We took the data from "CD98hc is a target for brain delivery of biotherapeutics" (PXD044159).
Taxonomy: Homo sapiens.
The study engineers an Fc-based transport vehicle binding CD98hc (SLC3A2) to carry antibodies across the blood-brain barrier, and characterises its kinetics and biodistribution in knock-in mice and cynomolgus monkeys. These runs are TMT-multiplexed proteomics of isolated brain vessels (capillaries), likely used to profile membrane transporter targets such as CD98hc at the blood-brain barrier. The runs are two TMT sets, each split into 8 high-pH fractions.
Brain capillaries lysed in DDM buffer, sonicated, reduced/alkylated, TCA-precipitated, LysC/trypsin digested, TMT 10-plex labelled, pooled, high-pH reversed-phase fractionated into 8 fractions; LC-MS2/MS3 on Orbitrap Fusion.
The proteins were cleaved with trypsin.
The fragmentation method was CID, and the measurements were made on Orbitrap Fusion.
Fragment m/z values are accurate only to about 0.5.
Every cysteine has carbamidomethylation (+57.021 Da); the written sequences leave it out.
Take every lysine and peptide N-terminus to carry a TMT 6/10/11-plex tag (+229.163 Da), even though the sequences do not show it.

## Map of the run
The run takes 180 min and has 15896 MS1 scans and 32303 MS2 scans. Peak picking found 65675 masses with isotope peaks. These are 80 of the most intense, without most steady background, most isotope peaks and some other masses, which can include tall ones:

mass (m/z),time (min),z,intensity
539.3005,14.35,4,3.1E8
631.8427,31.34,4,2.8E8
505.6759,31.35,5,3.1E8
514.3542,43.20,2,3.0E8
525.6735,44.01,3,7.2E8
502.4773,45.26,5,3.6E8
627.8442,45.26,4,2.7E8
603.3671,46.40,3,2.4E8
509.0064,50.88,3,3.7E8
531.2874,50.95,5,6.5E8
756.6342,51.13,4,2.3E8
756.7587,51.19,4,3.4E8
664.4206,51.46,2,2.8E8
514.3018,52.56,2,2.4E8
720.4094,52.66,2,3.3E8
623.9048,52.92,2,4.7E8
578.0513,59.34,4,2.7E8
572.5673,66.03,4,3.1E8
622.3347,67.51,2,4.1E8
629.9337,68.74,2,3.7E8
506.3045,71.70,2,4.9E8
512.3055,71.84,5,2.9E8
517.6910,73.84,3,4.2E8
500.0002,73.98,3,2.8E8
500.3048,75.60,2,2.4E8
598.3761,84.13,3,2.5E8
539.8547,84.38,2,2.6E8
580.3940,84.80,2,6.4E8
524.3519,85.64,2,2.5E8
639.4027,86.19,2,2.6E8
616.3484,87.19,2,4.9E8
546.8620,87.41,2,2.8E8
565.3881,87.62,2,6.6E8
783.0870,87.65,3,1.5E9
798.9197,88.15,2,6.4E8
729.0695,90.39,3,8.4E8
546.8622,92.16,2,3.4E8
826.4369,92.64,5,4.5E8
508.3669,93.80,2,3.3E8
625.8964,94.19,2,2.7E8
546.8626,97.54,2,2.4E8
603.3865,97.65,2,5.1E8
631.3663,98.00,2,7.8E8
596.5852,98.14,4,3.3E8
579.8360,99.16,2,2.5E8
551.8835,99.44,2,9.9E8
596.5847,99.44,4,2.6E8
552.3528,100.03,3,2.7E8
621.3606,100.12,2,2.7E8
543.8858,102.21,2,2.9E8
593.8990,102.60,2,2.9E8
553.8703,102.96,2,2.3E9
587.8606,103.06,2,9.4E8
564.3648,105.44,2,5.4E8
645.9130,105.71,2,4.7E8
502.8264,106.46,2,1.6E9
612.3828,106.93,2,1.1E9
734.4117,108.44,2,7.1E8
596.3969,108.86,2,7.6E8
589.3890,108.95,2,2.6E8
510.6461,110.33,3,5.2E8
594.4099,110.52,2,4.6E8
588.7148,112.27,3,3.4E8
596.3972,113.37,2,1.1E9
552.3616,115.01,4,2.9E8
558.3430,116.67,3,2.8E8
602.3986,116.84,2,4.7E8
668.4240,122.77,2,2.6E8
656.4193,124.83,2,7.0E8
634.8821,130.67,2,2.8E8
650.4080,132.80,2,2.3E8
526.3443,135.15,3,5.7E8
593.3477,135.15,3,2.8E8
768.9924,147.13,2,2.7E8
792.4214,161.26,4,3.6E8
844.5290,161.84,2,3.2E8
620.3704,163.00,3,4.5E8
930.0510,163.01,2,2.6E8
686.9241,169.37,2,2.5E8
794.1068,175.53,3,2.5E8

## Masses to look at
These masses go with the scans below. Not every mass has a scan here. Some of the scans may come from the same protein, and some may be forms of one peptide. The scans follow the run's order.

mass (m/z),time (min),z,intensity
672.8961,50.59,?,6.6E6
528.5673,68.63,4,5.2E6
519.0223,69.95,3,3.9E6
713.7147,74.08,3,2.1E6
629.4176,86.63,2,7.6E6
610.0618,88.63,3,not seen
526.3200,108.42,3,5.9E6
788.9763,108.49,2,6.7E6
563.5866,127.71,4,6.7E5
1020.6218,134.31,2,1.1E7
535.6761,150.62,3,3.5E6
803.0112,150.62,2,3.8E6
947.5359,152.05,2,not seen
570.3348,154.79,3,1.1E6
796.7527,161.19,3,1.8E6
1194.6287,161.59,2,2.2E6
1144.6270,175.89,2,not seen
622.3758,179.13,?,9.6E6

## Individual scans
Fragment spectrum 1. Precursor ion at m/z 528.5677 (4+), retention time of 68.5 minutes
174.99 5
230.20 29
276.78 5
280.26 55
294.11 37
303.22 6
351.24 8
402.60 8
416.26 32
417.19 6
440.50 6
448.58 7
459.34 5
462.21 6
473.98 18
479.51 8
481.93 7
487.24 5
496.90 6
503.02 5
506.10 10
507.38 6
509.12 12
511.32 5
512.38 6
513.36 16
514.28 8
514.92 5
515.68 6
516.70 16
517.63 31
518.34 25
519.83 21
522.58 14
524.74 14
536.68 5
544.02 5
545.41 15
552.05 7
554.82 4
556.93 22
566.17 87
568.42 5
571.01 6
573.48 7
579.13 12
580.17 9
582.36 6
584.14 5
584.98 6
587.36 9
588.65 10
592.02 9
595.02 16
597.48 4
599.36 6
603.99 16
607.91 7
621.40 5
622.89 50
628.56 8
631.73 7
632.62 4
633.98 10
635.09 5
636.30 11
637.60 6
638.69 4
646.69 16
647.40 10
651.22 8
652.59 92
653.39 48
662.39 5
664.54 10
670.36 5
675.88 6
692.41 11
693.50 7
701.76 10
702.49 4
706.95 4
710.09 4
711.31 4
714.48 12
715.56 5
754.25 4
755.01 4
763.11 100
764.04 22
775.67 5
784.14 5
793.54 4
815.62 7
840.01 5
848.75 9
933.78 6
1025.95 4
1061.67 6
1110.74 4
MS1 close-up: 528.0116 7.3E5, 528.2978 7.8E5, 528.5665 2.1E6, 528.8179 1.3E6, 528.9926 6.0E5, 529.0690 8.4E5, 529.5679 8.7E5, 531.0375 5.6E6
Peptide candidates:
#1 KPPNRPGITFEIGAR (99%)
Protein: PHD finger protein 20-like protein 1 (PHF20L1, A8MW92)
Peak labels: 174.99 [y1]; 294.11 [b1++]; 303.22 [y3]; 416.26 [y4]; 417.19 [y4 isotope]; 509.12 [y14+++]; 545.41 [y5]; 566.17 [b11+++]; 587.36 [b1]; 622.89 [b13+++]; 646.69 [b14+++]; 692.41 [y6]; 714.48 [y13++]; 763.11 [y14++]; 784.14 [b10++]; 793.54 [y7]; 848.75 [b11++]

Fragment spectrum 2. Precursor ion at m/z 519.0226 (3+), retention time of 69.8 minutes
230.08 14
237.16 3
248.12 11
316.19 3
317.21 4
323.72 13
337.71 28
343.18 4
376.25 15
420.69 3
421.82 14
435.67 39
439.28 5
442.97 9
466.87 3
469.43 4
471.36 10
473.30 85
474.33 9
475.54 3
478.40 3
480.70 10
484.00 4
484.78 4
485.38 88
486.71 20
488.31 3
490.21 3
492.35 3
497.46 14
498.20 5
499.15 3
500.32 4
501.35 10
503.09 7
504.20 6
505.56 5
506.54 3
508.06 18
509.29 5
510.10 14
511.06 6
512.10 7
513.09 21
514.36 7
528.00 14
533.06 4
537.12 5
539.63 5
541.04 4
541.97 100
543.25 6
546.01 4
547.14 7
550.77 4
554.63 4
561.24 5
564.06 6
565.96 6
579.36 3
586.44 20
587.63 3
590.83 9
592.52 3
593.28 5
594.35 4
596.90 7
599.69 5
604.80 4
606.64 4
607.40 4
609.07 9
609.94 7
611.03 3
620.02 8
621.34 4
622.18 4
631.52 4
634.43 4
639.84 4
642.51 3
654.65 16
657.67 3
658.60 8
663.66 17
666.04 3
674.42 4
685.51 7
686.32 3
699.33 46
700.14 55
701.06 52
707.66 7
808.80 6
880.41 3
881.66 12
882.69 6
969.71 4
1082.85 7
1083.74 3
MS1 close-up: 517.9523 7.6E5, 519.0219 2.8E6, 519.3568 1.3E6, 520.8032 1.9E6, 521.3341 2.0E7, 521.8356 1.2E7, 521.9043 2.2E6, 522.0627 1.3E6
Peptide candidates:
#1 SKPVVLPK (99%)
Protein: DNA-dependent protein kinase catalytic subunit (PRKDC, P78527)
Peak labels: 317.21 [b1]; 337.71 [b2++]; 376.25 [y1]; 435.67 [b4++]; 473.30 [y2]; 474.33 [y2 isotope]; 485.38 [b5++]; 513.09 [prec-H2O+++]; 541.97 [b6++]; 586.44 [y3]; 587.63 [y3 isotope]; 590.83 [b7++]; 620.02 [y7++]; 674.42 [b2]; 685.51 [y4]; 686.32 [y4 isotope]; 881.66 [y6]; 882.69 [y6 isotope]; 969.71 [b5]; 1082.85 [b6]; 1083.74 [b6 isotope]

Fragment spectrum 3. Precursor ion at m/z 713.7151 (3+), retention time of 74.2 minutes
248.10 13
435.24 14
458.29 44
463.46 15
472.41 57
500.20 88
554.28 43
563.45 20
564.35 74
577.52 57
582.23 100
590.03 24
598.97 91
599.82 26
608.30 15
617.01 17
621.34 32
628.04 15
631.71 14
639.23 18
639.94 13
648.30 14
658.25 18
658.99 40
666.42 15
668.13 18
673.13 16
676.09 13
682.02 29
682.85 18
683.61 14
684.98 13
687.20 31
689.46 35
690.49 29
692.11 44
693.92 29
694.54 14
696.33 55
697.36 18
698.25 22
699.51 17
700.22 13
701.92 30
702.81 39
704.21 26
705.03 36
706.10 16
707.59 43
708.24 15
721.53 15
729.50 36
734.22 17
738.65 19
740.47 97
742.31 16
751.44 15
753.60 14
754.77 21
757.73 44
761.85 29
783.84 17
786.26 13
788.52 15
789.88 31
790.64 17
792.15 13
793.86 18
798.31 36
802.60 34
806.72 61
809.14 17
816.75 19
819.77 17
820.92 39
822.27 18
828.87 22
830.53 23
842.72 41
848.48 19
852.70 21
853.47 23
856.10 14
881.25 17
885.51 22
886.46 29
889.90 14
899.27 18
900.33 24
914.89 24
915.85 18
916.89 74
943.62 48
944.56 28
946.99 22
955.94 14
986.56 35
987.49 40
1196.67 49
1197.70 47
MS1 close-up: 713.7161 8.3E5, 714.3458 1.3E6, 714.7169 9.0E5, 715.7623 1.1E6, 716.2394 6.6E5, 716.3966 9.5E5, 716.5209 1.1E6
Peptide candidates:
#1 LATGFSHPLTQSAVMGHR (95%)
Protein: Cytochrome b-245 chaperone 1 (CYBC1, Q9BQA9)
Peak labels: 472.41 [b7++]; 500.20 [y4]; 577.52 [b9++]; 598.97 [y11++]; 628.04 [b10++]; 692.11 [b11++]; 788.52 [b6-H2O]; 806.72 [b6]; 820.92 [b14++]; 885.51 [y8]; 899.27 [y17++]; 914.89 [b16++]; 943.62 [b7]; 944.56 [b7 isotope]; 986.56 [y9]; 1196.67 [y11]

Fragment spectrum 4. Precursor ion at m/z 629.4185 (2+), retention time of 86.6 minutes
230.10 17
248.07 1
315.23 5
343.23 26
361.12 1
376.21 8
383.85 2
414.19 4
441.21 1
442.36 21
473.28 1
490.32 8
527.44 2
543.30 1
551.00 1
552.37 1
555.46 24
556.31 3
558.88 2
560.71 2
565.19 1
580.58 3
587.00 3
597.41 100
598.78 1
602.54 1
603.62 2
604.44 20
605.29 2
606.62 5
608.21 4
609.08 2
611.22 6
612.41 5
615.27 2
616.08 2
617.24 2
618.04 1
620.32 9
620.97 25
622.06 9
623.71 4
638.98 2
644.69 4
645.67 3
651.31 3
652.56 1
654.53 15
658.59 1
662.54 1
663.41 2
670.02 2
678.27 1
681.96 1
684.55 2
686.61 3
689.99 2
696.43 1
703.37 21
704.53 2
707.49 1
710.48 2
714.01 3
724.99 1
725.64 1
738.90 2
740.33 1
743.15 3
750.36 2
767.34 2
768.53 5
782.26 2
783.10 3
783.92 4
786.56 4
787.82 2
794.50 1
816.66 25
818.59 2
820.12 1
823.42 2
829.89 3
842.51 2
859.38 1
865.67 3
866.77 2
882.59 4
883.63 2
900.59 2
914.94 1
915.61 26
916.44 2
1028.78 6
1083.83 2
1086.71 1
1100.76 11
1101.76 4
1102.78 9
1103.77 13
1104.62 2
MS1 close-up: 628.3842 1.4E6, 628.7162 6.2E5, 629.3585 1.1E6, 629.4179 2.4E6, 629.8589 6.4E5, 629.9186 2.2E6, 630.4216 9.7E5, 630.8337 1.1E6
Peptide candidates:
#1 LVLVNNK (99%)
Protein: Biglycan (BGN, P21810)
Peak labels: 315.23 [a1]; 343.23 [b1]; 376.21 [y1]; 442.36 [b2]; 490.32 [y2]; 527.44 [a3]; 555.46 [b3]; 556.31 [b3 isotope]; 604.44 [y3]; 605.29 [y3 isotope]; 620.32 [prec-H2O++]; 654.53 [b4]; 703.37 [y4]; 704.53 [y4 isotope]; 768.53 [b5]; 816.66 [y5]; 882.59 [b6]; 883.63 [b6 isotope]; 915.61 [y6]; 916.44 [y6 isotope]

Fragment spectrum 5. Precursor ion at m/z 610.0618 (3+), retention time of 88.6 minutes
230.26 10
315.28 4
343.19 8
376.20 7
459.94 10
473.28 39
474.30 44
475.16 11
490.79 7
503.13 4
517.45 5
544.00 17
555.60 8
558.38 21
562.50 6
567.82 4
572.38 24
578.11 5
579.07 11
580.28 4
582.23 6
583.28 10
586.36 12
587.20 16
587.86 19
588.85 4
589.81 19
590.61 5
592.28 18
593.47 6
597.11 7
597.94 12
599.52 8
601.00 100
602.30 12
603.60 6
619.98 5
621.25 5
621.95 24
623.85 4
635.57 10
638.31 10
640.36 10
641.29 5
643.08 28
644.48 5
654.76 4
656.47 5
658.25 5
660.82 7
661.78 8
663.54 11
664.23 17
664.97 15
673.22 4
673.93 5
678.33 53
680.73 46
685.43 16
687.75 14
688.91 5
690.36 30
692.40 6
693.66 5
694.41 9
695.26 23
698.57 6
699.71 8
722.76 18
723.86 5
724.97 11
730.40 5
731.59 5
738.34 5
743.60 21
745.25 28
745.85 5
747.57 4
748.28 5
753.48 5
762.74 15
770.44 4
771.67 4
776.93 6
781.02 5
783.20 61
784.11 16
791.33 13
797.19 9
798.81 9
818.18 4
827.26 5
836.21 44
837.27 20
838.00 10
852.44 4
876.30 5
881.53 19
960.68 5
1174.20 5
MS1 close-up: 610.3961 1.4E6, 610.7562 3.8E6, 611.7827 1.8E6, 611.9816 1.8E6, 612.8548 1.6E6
Relative to scan 2, this peptide measures about 273.12 Da heavier. The peaks in common include scan 2's y1, y2, y3, y4, y6 and y7++. Moved by the same mass, divided by the ion's charge: that scan's b2++ to 474.30 (b4++ here), b5++ to 621.95 (b7++ here), b6++ to 678.33 (b8++ here).
Peptide candidates:
#1 ICSKPVVLPK (99%)
Protein: DNA-dependent protein kinase catalytic subunit (PRKDC, P78527)
Peak labels: 315.28 [a1]; 376.20 [y1]; 473.28 [y2]; 474.30 [b4++]; 503.13 [b2]; 572.38 [b6++ or b3-H2O]; 586.36 [y3]; 619.98 [y7++]; 621.95 [b7++]; 663.54 [y8++]; 678.33 [b8++]; 685.43 [y4]; 743.60 [y9++]; 881.53 [y6]

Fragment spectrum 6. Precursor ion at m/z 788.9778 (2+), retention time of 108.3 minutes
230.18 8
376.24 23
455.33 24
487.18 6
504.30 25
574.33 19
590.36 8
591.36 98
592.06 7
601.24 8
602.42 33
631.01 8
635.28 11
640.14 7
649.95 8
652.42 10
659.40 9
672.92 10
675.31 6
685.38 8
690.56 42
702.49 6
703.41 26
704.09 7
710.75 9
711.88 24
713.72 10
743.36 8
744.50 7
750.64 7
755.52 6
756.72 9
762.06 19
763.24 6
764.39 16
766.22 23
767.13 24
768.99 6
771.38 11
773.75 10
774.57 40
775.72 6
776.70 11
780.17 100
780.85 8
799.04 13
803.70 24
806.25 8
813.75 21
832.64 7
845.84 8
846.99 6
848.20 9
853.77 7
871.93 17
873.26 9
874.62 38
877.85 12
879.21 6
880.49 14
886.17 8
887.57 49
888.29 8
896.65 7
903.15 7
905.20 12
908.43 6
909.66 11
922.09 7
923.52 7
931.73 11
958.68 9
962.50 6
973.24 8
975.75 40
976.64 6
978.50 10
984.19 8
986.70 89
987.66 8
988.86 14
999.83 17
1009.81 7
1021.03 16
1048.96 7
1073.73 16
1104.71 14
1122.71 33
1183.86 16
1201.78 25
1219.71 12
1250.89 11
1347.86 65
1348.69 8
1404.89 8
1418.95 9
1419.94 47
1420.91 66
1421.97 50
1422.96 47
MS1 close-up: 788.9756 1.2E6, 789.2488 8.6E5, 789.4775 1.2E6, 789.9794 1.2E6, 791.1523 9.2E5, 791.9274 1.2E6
Peptide candidates:
#1 PQFTALVSQK (99%)
Protein: Spectrin beta chain, erythrocytic (SPTB, P11277)
Peak labels: 376.24 [y1]; 455.33 [b2]; 504.30 [y2]; 574.33 [a3 or y3-NH3]; 591.36 [y3]; 602.42 [b3]; 685.38 [b4-H2O]; 690.56 [y4]; 703.41 [b4]; 774.57 [b5]; 775.72 [b5 isotope]; 780.17 [prec-H2O++]; 803.70 [y5]; 874.62 [y6]; 887.57 [b6]; 958.68 [y7-NH3 or a7]; 975.75 [y7]; 976.64 [y7 isotope]; 986.70 [b7]; 987.66 [b7 isotope]; 1073.73 [b8]; 1104.71 [y8-H2O]; 1122.71 [y8]; 1183.86 [b9-H2O]; 1201.78 [b9]; 1250.89 [y9]

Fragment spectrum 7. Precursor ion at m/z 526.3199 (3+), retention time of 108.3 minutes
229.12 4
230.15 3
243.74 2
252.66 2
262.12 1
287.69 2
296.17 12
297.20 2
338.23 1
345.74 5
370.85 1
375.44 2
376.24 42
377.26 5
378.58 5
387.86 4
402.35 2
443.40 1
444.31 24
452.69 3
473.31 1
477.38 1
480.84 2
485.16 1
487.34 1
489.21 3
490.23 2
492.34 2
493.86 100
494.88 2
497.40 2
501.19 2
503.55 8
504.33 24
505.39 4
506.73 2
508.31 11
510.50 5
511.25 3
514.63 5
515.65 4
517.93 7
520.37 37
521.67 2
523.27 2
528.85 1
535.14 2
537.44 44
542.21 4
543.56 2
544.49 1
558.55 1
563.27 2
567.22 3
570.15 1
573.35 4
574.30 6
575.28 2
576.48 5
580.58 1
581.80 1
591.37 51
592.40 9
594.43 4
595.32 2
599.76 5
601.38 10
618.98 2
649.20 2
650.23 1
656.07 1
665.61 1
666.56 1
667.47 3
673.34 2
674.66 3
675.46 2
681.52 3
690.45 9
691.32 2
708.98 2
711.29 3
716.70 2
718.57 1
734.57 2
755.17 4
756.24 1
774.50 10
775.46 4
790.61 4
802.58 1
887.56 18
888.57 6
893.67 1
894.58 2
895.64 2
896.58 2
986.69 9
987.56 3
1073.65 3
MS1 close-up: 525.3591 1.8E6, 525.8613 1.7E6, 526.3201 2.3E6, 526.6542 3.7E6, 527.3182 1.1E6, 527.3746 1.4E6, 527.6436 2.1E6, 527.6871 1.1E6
The same neutral mass as scan 6, in a different charge state and at about the same time. Recurring here: that scan's b5, b6, b7, b8, y1, y2, y3 and y4.
Peptide candidates:
#1 PQFTALVSQK (99%)
Protein: Spectrin beta chain, erythrocytic (SPTB, P11277)
Peak labels: 252.66 [y2++]; 296.17 [y3++]; 345.74 [y4++]; 376.24 [y1]; 377.26 [y1 isotope]; 387.86 [b5++]; 444.31 [b6++]; 493.86 [b7++]; 504.33 [y2]; 505.39 [y2 isotope]; 520.37 [prec-H2O+++]; 537.44 [b8++]; 573.35 [y3-H2O]; 591.37 [y3]; 592.40 [y3 isotope]; 601.38 [b9++]; 690.45 [y4]; 691.32 [y4 isotope]; 774.50 [b5]; 775.46 [b5 isotope]; 887.56 [b6]; 888.57 [b6 isotope]; 986.69 [b7]; 987.56 [b7 isotope]; 1073.65 [b8]

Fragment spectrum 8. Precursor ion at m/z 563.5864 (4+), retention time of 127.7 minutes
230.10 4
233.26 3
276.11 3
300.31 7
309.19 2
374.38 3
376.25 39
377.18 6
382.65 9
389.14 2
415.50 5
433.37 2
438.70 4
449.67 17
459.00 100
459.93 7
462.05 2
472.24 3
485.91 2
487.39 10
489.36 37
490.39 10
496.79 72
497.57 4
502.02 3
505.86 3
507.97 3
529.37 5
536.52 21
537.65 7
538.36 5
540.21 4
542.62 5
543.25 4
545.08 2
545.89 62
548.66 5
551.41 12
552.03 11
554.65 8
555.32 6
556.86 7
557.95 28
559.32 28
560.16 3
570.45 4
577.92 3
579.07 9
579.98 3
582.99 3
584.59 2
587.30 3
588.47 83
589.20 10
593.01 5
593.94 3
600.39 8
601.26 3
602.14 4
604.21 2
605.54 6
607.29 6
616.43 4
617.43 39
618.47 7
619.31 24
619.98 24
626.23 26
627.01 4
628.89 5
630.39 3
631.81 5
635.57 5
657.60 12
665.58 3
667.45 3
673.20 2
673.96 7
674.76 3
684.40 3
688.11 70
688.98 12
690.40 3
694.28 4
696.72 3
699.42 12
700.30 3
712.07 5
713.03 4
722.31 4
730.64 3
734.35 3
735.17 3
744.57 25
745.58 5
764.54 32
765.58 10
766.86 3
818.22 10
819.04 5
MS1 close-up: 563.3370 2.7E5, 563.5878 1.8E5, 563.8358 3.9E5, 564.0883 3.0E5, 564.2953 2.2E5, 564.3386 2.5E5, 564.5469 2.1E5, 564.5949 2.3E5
Peptide candidates:
#1 KLENMYHLFQLK (99%)
Protein: Spectrin beta chain, erythrocytic (SPTB, P11277)
Peak labels: 376.25 [y1]; 377.18 [y1 isotope]; 459.00 [b7+++]; 489.36 [y2]; 490.39 [y2 isotope]; 496.79 [b8+++]; 545.89 [b9+++]; 588.47 [b10+++]; 589.20 [y7++]; 617.43 [y3]; 618.47 [y3 isotope]; 619.31 [b6++]; 626.23 [b11+++]; 688.11 [b7++]; 744.57 [b8++]; 764.54 [y4]; 765.58 [y4 isotope]; 818.22 [b9++]

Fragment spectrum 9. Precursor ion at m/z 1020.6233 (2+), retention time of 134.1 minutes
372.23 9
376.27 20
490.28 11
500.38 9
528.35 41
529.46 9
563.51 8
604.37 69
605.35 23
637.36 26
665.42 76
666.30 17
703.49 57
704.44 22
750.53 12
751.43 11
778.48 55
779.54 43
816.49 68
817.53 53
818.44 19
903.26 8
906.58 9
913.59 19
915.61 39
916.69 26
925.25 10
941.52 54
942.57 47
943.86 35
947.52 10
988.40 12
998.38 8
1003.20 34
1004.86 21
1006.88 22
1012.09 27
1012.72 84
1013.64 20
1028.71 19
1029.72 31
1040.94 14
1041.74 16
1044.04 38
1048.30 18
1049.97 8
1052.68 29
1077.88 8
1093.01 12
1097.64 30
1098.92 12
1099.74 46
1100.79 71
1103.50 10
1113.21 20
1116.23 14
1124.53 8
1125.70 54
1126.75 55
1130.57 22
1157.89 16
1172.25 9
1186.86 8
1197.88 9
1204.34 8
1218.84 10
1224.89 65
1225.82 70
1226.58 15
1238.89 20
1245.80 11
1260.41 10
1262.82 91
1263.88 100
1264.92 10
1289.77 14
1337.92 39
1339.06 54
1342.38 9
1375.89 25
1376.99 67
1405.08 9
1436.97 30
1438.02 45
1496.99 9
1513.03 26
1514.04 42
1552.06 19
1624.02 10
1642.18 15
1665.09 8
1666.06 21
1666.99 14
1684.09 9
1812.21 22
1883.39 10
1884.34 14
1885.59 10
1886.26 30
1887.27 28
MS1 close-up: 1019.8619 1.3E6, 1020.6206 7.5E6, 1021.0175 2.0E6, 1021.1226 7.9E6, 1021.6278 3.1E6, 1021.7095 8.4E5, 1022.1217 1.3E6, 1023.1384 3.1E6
Relative to scan 4, this peptide measures about 782.41 Da heavier. Shared peaks include that scan's y1, y2, y3, y4, y5 and y6. Moved by the same mass: that scan's b1 to 1125.70 (b8 here), b2 to 1224.89 (b9 here), b3 to 1337.92 (b10 here), b4 to 1436.97 (b11 here), b6 to 1665.09 (b13 here).
Peptide candidates:
#1 GLQHLYALVLVNNK (99%)
Protein: Biglycan (BGN, P21810)
Peak labels: 372.23 [a2]; 376.27 [y1]; 490.28 [y2]; 500.38 [a3]; 528.35 [b3]; 529.46 [b3 isotope]; 563.51 [b8++]; 604.37 [y3]; 605.35 [y3 isotope]; 637.36 [a4]; 665.42 [b4]; 666.30 [b4 isotope]; 703.49 [y4]; 704.44 [y4 isotope]; 750.53 [a5]; 778.48 [b5]; 816.49 [y5]; 913.59 [a6]; 915.61 [y6]; 916.69 [y6 isotope]; 941.52 [b6]; 1028.71 [y7]; 1099.74 [y8]; 1125.70 [b8]; 1224.89 [b9]; 1245.80 [y9-NH3]; 1262.82 [y9]; 1337.92 [b10]; 1375.89 [y10]; 1436.97 [b11]; 1513.03 [y11]; 1624.02 [y12-NH3]; 1665.09 [b13]

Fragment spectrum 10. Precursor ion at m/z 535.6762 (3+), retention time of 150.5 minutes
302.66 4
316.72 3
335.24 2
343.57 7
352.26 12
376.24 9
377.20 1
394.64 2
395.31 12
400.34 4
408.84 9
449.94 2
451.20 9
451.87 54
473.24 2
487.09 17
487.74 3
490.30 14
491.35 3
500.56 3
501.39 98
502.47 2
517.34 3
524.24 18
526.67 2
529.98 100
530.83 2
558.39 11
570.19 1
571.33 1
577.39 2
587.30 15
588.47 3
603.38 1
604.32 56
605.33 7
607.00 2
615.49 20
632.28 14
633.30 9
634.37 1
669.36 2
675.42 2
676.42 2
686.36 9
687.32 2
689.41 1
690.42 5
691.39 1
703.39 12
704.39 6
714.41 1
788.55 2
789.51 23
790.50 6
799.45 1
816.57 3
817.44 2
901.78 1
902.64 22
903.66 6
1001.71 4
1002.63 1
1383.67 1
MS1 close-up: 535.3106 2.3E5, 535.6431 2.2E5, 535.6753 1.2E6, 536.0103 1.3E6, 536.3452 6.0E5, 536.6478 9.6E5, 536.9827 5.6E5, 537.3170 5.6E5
Against scan 4, the neutral mass is about 347.18 Da heavier. Shared peaks include that scan's y1, y2, y3, y4 and y5. Shifted by that mass: scan 4's b1 to 690.42 (b4 here), b2 to 789.51 (b5 here), b3 to 902.64 (b6 here), b4 to 1001.71 (b7 here).
Peptide candidates:
#1 LYALVLVNNK (99%)
Protein: Biglycan (BGN, P21810)
Peak labels: 302.66 [y3++]; 352.26 [y4++]; 376.24 [y1]; 377.20 [y1 isotope]; 395.31 [b5++]; 408.84 [y5++]; 451.87 [b6++]; 490.30 [y2]; 491.35 [y2 isotope]; 501.39 [b7++]; 529.98 [prec-H2O+++]; 558.39 [b8++]; 587.30 [y3-NH3]; 588.47 [y3-NH3 isotope]; 604.32 [y3]; 605.33 [y3 isotope]; 615.49 [b9++]; 632.28 [y9++]; 686.36 [y4-NH3]; 687.32 [y4-NH3 isotope]; 690.42 [b4]; 691.39 [b4 isotope]; 703.39 [y4]; 704.39 [y4 isotope]; 789.51 [b5]; 790.50 [b5 isotope]; 816.57 [y5]; 902.64 [b6]; 903.66 [b6 isotope]; 1001.71 [b7]; 1002.63 [b7 isotope]

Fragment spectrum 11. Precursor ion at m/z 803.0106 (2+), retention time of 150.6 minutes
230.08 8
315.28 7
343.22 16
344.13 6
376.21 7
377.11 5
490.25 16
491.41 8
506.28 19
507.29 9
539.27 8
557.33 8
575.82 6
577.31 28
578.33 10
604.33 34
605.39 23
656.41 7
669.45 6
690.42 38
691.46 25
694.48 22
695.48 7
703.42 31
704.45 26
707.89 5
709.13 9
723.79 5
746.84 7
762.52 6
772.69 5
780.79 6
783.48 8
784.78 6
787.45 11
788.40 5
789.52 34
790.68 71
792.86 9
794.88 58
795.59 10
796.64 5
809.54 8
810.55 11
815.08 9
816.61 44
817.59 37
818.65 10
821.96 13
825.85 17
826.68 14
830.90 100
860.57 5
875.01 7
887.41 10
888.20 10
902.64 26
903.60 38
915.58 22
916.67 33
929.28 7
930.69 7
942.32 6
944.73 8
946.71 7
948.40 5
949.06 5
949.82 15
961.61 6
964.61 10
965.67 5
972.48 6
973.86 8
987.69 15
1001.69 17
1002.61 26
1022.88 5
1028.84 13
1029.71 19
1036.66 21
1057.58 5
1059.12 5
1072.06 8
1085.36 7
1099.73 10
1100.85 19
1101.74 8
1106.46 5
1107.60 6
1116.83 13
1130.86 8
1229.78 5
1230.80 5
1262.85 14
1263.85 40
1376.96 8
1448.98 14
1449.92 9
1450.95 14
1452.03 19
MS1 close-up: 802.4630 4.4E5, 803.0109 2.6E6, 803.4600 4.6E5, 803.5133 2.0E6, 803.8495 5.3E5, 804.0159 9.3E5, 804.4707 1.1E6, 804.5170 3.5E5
The same neutral mass as scan 10, at another charge and at about the same time. Shared peaks include that scan's b5, b6, b7, y1, y2, y3, y4 and y5.
Peptide candidates:
#1 LYALVLVNNK (99%)
Protein: Biglycan (BGN, P21810)
Peak labels: 315.28 [a1]; 343.22 [b1]; 376.21 [y1]; 490.25 [y2]; 506.28 [b2]; 577.31 [b3]; 578.33 [b3 isotope]; 604.33 [y3]; 690.42 [b4]; 703.42 [y4]; 789.52 [b5]; 794.88 [prec-NH3++]; 816.61 [y5]; 902.64 [b6]; 915.58 [y6]; 1001.69 [b7]; 1099.73 [y8]; 1229.78 [b9]; 1262.85 [y9]

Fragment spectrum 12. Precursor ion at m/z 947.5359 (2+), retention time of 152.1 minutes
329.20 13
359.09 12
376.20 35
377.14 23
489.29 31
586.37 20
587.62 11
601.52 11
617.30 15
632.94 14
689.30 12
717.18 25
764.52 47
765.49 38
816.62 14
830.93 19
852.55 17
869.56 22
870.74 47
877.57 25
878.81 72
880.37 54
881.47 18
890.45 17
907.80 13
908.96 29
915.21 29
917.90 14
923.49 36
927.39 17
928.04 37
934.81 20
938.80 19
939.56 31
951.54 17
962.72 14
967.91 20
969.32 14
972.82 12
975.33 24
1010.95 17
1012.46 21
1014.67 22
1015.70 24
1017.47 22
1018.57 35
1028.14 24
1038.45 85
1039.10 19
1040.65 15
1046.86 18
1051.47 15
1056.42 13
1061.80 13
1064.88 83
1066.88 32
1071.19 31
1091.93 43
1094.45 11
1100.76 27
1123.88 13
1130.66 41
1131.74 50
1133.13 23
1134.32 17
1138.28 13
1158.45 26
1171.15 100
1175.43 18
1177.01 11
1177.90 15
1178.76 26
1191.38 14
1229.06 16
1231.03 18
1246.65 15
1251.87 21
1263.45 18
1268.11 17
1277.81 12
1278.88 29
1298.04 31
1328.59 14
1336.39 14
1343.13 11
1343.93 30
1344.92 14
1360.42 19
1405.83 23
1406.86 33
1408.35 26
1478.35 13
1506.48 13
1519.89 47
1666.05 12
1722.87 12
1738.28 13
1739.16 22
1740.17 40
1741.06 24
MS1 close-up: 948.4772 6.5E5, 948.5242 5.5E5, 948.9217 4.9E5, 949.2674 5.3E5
Relative to scan 8, the neutral mass is about 357.26 Da lighter. Shared peaks include that scan's y1, y2, y3 and y4.
Peptide candidates:
#1 LENMYHLFQLK (90%)
Protein: Spectrin beta chain, erythrocytic (SPTB, P11277)
Peak labels: 376.20 [y1]; 489.29 [y2]; 586.37 [b3]; 617.30 [y3]; 689.30 [a4]; 717.18 [b4]; 764.52 [y4]; 877.57 [y5]; 880.37 [b5]; 881.47 [b5 isotope]; 1014.67 [y6]; 1017.47 [b6]; 1130.66 [b7]

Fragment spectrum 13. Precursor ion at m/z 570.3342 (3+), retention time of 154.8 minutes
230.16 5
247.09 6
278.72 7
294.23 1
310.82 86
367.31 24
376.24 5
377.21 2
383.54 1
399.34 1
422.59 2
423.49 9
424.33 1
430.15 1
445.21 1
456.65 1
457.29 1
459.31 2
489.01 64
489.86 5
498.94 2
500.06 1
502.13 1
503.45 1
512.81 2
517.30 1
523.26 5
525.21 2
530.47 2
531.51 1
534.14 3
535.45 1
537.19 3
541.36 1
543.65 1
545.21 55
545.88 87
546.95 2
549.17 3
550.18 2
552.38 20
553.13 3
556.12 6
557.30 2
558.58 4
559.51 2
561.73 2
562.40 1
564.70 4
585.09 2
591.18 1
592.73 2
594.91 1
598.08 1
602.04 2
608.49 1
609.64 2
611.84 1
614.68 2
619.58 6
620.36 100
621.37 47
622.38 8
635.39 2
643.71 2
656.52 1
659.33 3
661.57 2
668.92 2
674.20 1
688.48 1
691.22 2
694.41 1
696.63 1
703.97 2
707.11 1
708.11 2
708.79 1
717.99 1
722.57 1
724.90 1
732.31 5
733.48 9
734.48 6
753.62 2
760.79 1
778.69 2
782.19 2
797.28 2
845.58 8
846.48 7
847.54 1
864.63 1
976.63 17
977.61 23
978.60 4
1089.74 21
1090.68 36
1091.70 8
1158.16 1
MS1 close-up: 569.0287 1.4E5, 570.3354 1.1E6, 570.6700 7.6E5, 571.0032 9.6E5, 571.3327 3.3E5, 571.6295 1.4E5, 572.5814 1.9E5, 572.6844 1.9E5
Peptide candidates:
#1 QFINLMLPM(+15.99)K (99%)
Protein: DNA-dependent protein kinase catalytic subunit (PRKDC, P78527)
Peak labels: 310.82 [y3++]; 367.31 [y4++]; 376.24 [y1]; 423.49 [b5++]; 489.01 [b6++]; 523.26 [y2]; 545.21 [b7++]; 620.36 [y3]; 621.37 [y3 isotope]; 733.48 [y4]; 845.58 [b5]; 976.63 [b6]; 977.61 [y6]; 978.60 [y6 isotope]; 1089.74 [b7]

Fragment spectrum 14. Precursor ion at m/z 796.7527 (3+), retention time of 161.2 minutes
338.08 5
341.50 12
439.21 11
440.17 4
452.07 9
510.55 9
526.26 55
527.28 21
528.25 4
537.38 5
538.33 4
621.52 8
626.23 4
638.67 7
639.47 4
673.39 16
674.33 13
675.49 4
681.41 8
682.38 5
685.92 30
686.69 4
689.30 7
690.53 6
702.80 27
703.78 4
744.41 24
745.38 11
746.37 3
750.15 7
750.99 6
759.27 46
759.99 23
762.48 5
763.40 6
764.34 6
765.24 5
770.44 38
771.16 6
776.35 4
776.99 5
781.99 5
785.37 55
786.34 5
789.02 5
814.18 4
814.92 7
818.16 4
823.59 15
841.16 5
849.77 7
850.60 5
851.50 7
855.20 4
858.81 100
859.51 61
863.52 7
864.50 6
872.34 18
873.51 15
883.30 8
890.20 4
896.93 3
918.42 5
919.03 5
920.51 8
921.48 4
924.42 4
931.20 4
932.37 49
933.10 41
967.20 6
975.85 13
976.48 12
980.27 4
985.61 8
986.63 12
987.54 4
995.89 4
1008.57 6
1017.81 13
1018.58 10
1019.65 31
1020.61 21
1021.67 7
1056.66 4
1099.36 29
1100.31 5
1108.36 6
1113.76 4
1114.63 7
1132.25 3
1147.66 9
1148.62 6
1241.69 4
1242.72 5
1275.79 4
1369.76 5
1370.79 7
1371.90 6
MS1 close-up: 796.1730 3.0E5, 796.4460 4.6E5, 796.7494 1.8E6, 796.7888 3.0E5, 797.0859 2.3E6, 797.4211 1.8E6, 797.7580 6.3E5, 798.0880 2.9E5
Peptide candidates:
#1 FANSLTGVQQQLQAFSTYR (99%)
Protein: Spectrin beta chain, erythrocytic (SPTB, P11277)
Peak labels: 439.21 [y3]; 440.17 [y3 isotope]; 510.55 [b8++]; 526.26 [y4]; 527.28 [y4 isotope]; 673.39 [y5]; 702.80 [b11++]; 744.41 [y6]; 745.38 [y6 isotope]; 759.27 [b12++]; 762.48 [b5]; 763.40 [y13++]; 858.81 [b14++]; 863.52 [b6]; 872.34 [y7]; 920.51 [b7]; 921.48 [b7 isotope]; 932.37 [b15++]; 975.85 [b16++]; 985.61 [y8]; 1019.65 [b8]; 1020.61 [b8 isotope]; 1147.66 [b9]; 1148.62 [b9 isotope]; 1241.69 [y10]; 1275.79 [b10]; 1369.76 [y11]

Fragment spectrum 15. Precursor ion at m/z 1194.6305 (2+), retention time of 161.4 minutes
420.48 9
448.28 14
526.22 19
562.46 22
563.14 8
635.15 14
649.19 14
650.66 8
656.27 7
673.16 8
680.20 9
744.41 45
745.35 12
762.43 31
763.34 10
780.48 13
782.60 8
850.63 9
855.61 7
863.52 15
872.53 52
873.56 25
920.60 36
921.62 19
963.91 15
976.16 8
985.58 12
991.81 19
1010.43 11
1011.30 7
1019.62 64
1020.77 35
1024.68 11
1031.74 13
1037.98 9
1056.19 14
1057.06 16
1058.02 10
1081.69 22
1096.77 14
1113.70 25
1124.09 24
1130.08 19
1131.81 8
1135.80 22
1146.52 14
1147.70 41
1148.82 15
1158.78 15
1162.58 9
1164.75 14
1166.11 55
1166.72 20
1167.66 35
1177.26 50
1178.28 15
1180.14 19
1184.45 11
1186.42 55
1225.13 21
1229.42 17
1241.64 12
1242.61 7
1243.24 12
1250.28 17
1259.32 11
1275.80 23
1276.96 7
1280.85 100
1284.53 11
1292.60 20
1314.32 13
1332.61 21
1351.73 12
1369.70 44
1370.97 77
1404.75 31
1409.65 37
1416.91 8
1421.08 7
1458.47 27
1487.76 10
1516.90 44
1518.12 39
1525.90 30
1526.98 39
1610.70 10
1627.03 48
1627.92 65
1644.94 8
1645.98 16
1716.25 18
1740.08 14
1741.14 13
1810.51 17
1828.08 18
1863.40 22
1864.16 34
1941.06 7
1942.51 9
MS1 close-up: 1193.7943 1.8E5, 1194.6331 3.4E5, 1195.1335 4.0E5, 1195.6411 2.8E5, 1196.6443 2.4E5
The same neutral mass as scan 14, at another charge and at about the same time. The peaks in common include that scan's b9, b10, y4, y6, y7, y8, y10 and y11.
Peptide candidates:
#1 FANSLTGVQQQLQAFSTYR (99%)
Protein: Spectrin beta chain, erythrocytic (SPTB, P11277)
Peak labels: 420.48 [a2]; 448.28 [b2]; 526.22 [y4]; 562.46 [b3]; 656.27 [y5-NH3]; 744.41 [y6]; 745.35 [y6 isotope]; 762.43 [b5]; 763.34 [b5 isotope]; 855.61 [y7-NH3]; 863.52 [b6]; 872.53 [y7]; 873.56 [y7 isotope]; 920.60 [b7]; 921.62 [b7 isotope]; 985.58 [y8]; 1019.62 [b8]; 1020.77 [b8 isotope]; 1113.70 [y9]; 1147.70 [b9]; 1148.82 [b9 isotope]; 1241.64 [y10]; 1242.61 [y10 isotope]; 1275.80 [b10]; 1276.96 [b10 isotope]; 1351.73 [y11-H2O]; 1369.70 [y11]; 1516.90 [b12]; 1525.90 [y13]; 1627.03 [y14]; 1627.92 [b13-NH3]; 1644.94 [b13]; 1740.08 [y15]; 1741.14 [y15 isotope]; 1941.06 [y17]

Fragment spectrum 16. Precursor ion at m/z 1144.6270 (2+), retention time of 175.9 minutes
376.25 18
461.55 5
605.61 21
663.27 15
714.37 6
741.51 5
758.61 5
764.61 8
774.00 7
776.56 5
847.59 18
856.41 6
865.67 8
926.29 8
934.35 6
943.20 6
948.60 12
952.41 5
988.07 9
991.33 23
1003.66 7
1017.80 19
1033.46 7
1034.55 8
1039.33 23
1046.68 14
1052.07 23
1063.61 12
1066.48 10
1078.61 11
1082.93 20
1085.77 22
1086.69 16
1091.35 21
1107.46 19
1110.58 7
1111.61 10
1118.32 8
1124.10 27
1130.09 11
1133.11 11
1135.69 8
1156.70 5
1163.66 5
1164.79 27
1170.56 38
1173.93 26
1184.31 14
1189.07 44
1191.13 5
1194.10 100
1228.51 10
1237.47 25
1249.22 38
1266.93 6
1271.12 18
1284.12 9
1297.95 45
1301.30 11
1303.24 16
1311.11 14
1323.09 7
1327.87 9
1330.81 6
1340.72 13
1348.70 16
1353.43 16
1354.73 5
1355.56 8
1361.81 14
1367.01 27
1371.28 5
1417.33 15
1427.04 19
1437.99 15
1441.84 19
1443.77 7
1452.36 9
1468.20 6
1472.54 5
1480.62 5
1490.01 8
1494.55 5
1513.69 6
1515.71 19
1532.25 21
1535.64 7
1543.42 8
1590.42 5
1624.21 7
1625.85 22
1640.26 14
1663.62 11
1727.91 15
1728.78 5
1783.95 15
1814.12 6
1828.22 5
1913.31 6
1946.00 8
Peptide candidates:
#1 IFASQASGFSDALTGMVK (99%)
Protein: Collagen alpha-1(XIV) chain (COL14A1, Q05707)
Peak labels: 376.25 [y1]; 663.27 [y4]; 758.61 [b5-H2O]; 764.61 [y5]; 776.56 [b5]; 847.59 [b6]; 948.60 [y7]; 991.33 [b8]; 1046.68 [y8-NH3]; 1063.61 [y8]; 1110.58 [a9]; 1135.69 [prec-H2O++]; 1297.95 [y10]; 1340.72 [b11]; 1354.73 [y11]; 1441.84 [y12]; 1625.85 [b14]; 1727.91 [y15]; 1728.78 [y15 isotope]; 1814.12 [b16]; 1946.00 [y17]

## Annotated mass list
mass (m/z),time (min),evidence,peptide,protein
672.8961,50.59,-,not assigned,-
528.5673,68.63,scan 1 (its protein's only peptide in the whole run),KPPNRPGITFEIGAR,PHF20L1 (rests on one peptide)
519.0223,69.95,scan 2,SKPVVLPK,PRKDC
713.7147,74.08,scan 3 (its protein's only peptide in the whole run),LATGFSHPLTQSAVMGHR,CYBC1 (rests on one peptide)
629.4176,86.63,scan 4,LVLVNNK,BGN
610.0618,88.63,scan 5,ICSKPVVLPK,PRKDC
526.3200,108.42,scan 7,PQFTALVSQK,SPTB
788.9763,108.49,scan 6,PQFTALVSQK,SPTB
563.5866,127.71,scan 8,KLENMYHLFQLK,SPTB
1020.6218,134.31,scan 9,GLQHLYALVLVNNK,BGN
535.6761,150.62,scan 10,LYALVLVNNK,BGN
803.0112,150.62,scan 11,LYALVLVNNK,BGN
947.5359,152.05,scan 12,LENMYHLFQLK,SPTB
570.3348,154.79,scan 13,QFINLMLPM(+15.99)K,PRKDC
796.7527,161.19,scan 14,FANSLTGVQQQLQAFSTYR,SPTB
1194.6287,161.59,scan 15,FANSLTGVQQQLQAFSTYR,SPTB
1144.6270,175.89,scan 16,IFASQASGFSDALTGMVK,COL14A1
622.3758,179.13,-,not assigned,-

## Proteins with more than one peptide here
- Scans 2, 5 and 13: 3 peptides of DNA-dependent protein kinase catalytic subunit (PRKDC, P78527). These scans cover residues 490-499 and 3966-3975 of its 4128 residues.
- Scans 4, 9, 10 and 11: 3 peptides of Biglycan (BGN, P21810). These scans cover residues 112-125 of its 368 residues.
- Scans 6, 7, 8, 12, 14 and 15: 4 peptides of Spectrin beta chain, erythrocytic (SPTB, P11277). These scans cover residues 330-348, 1344-1353 and 1685-1696 of its 2137 residues.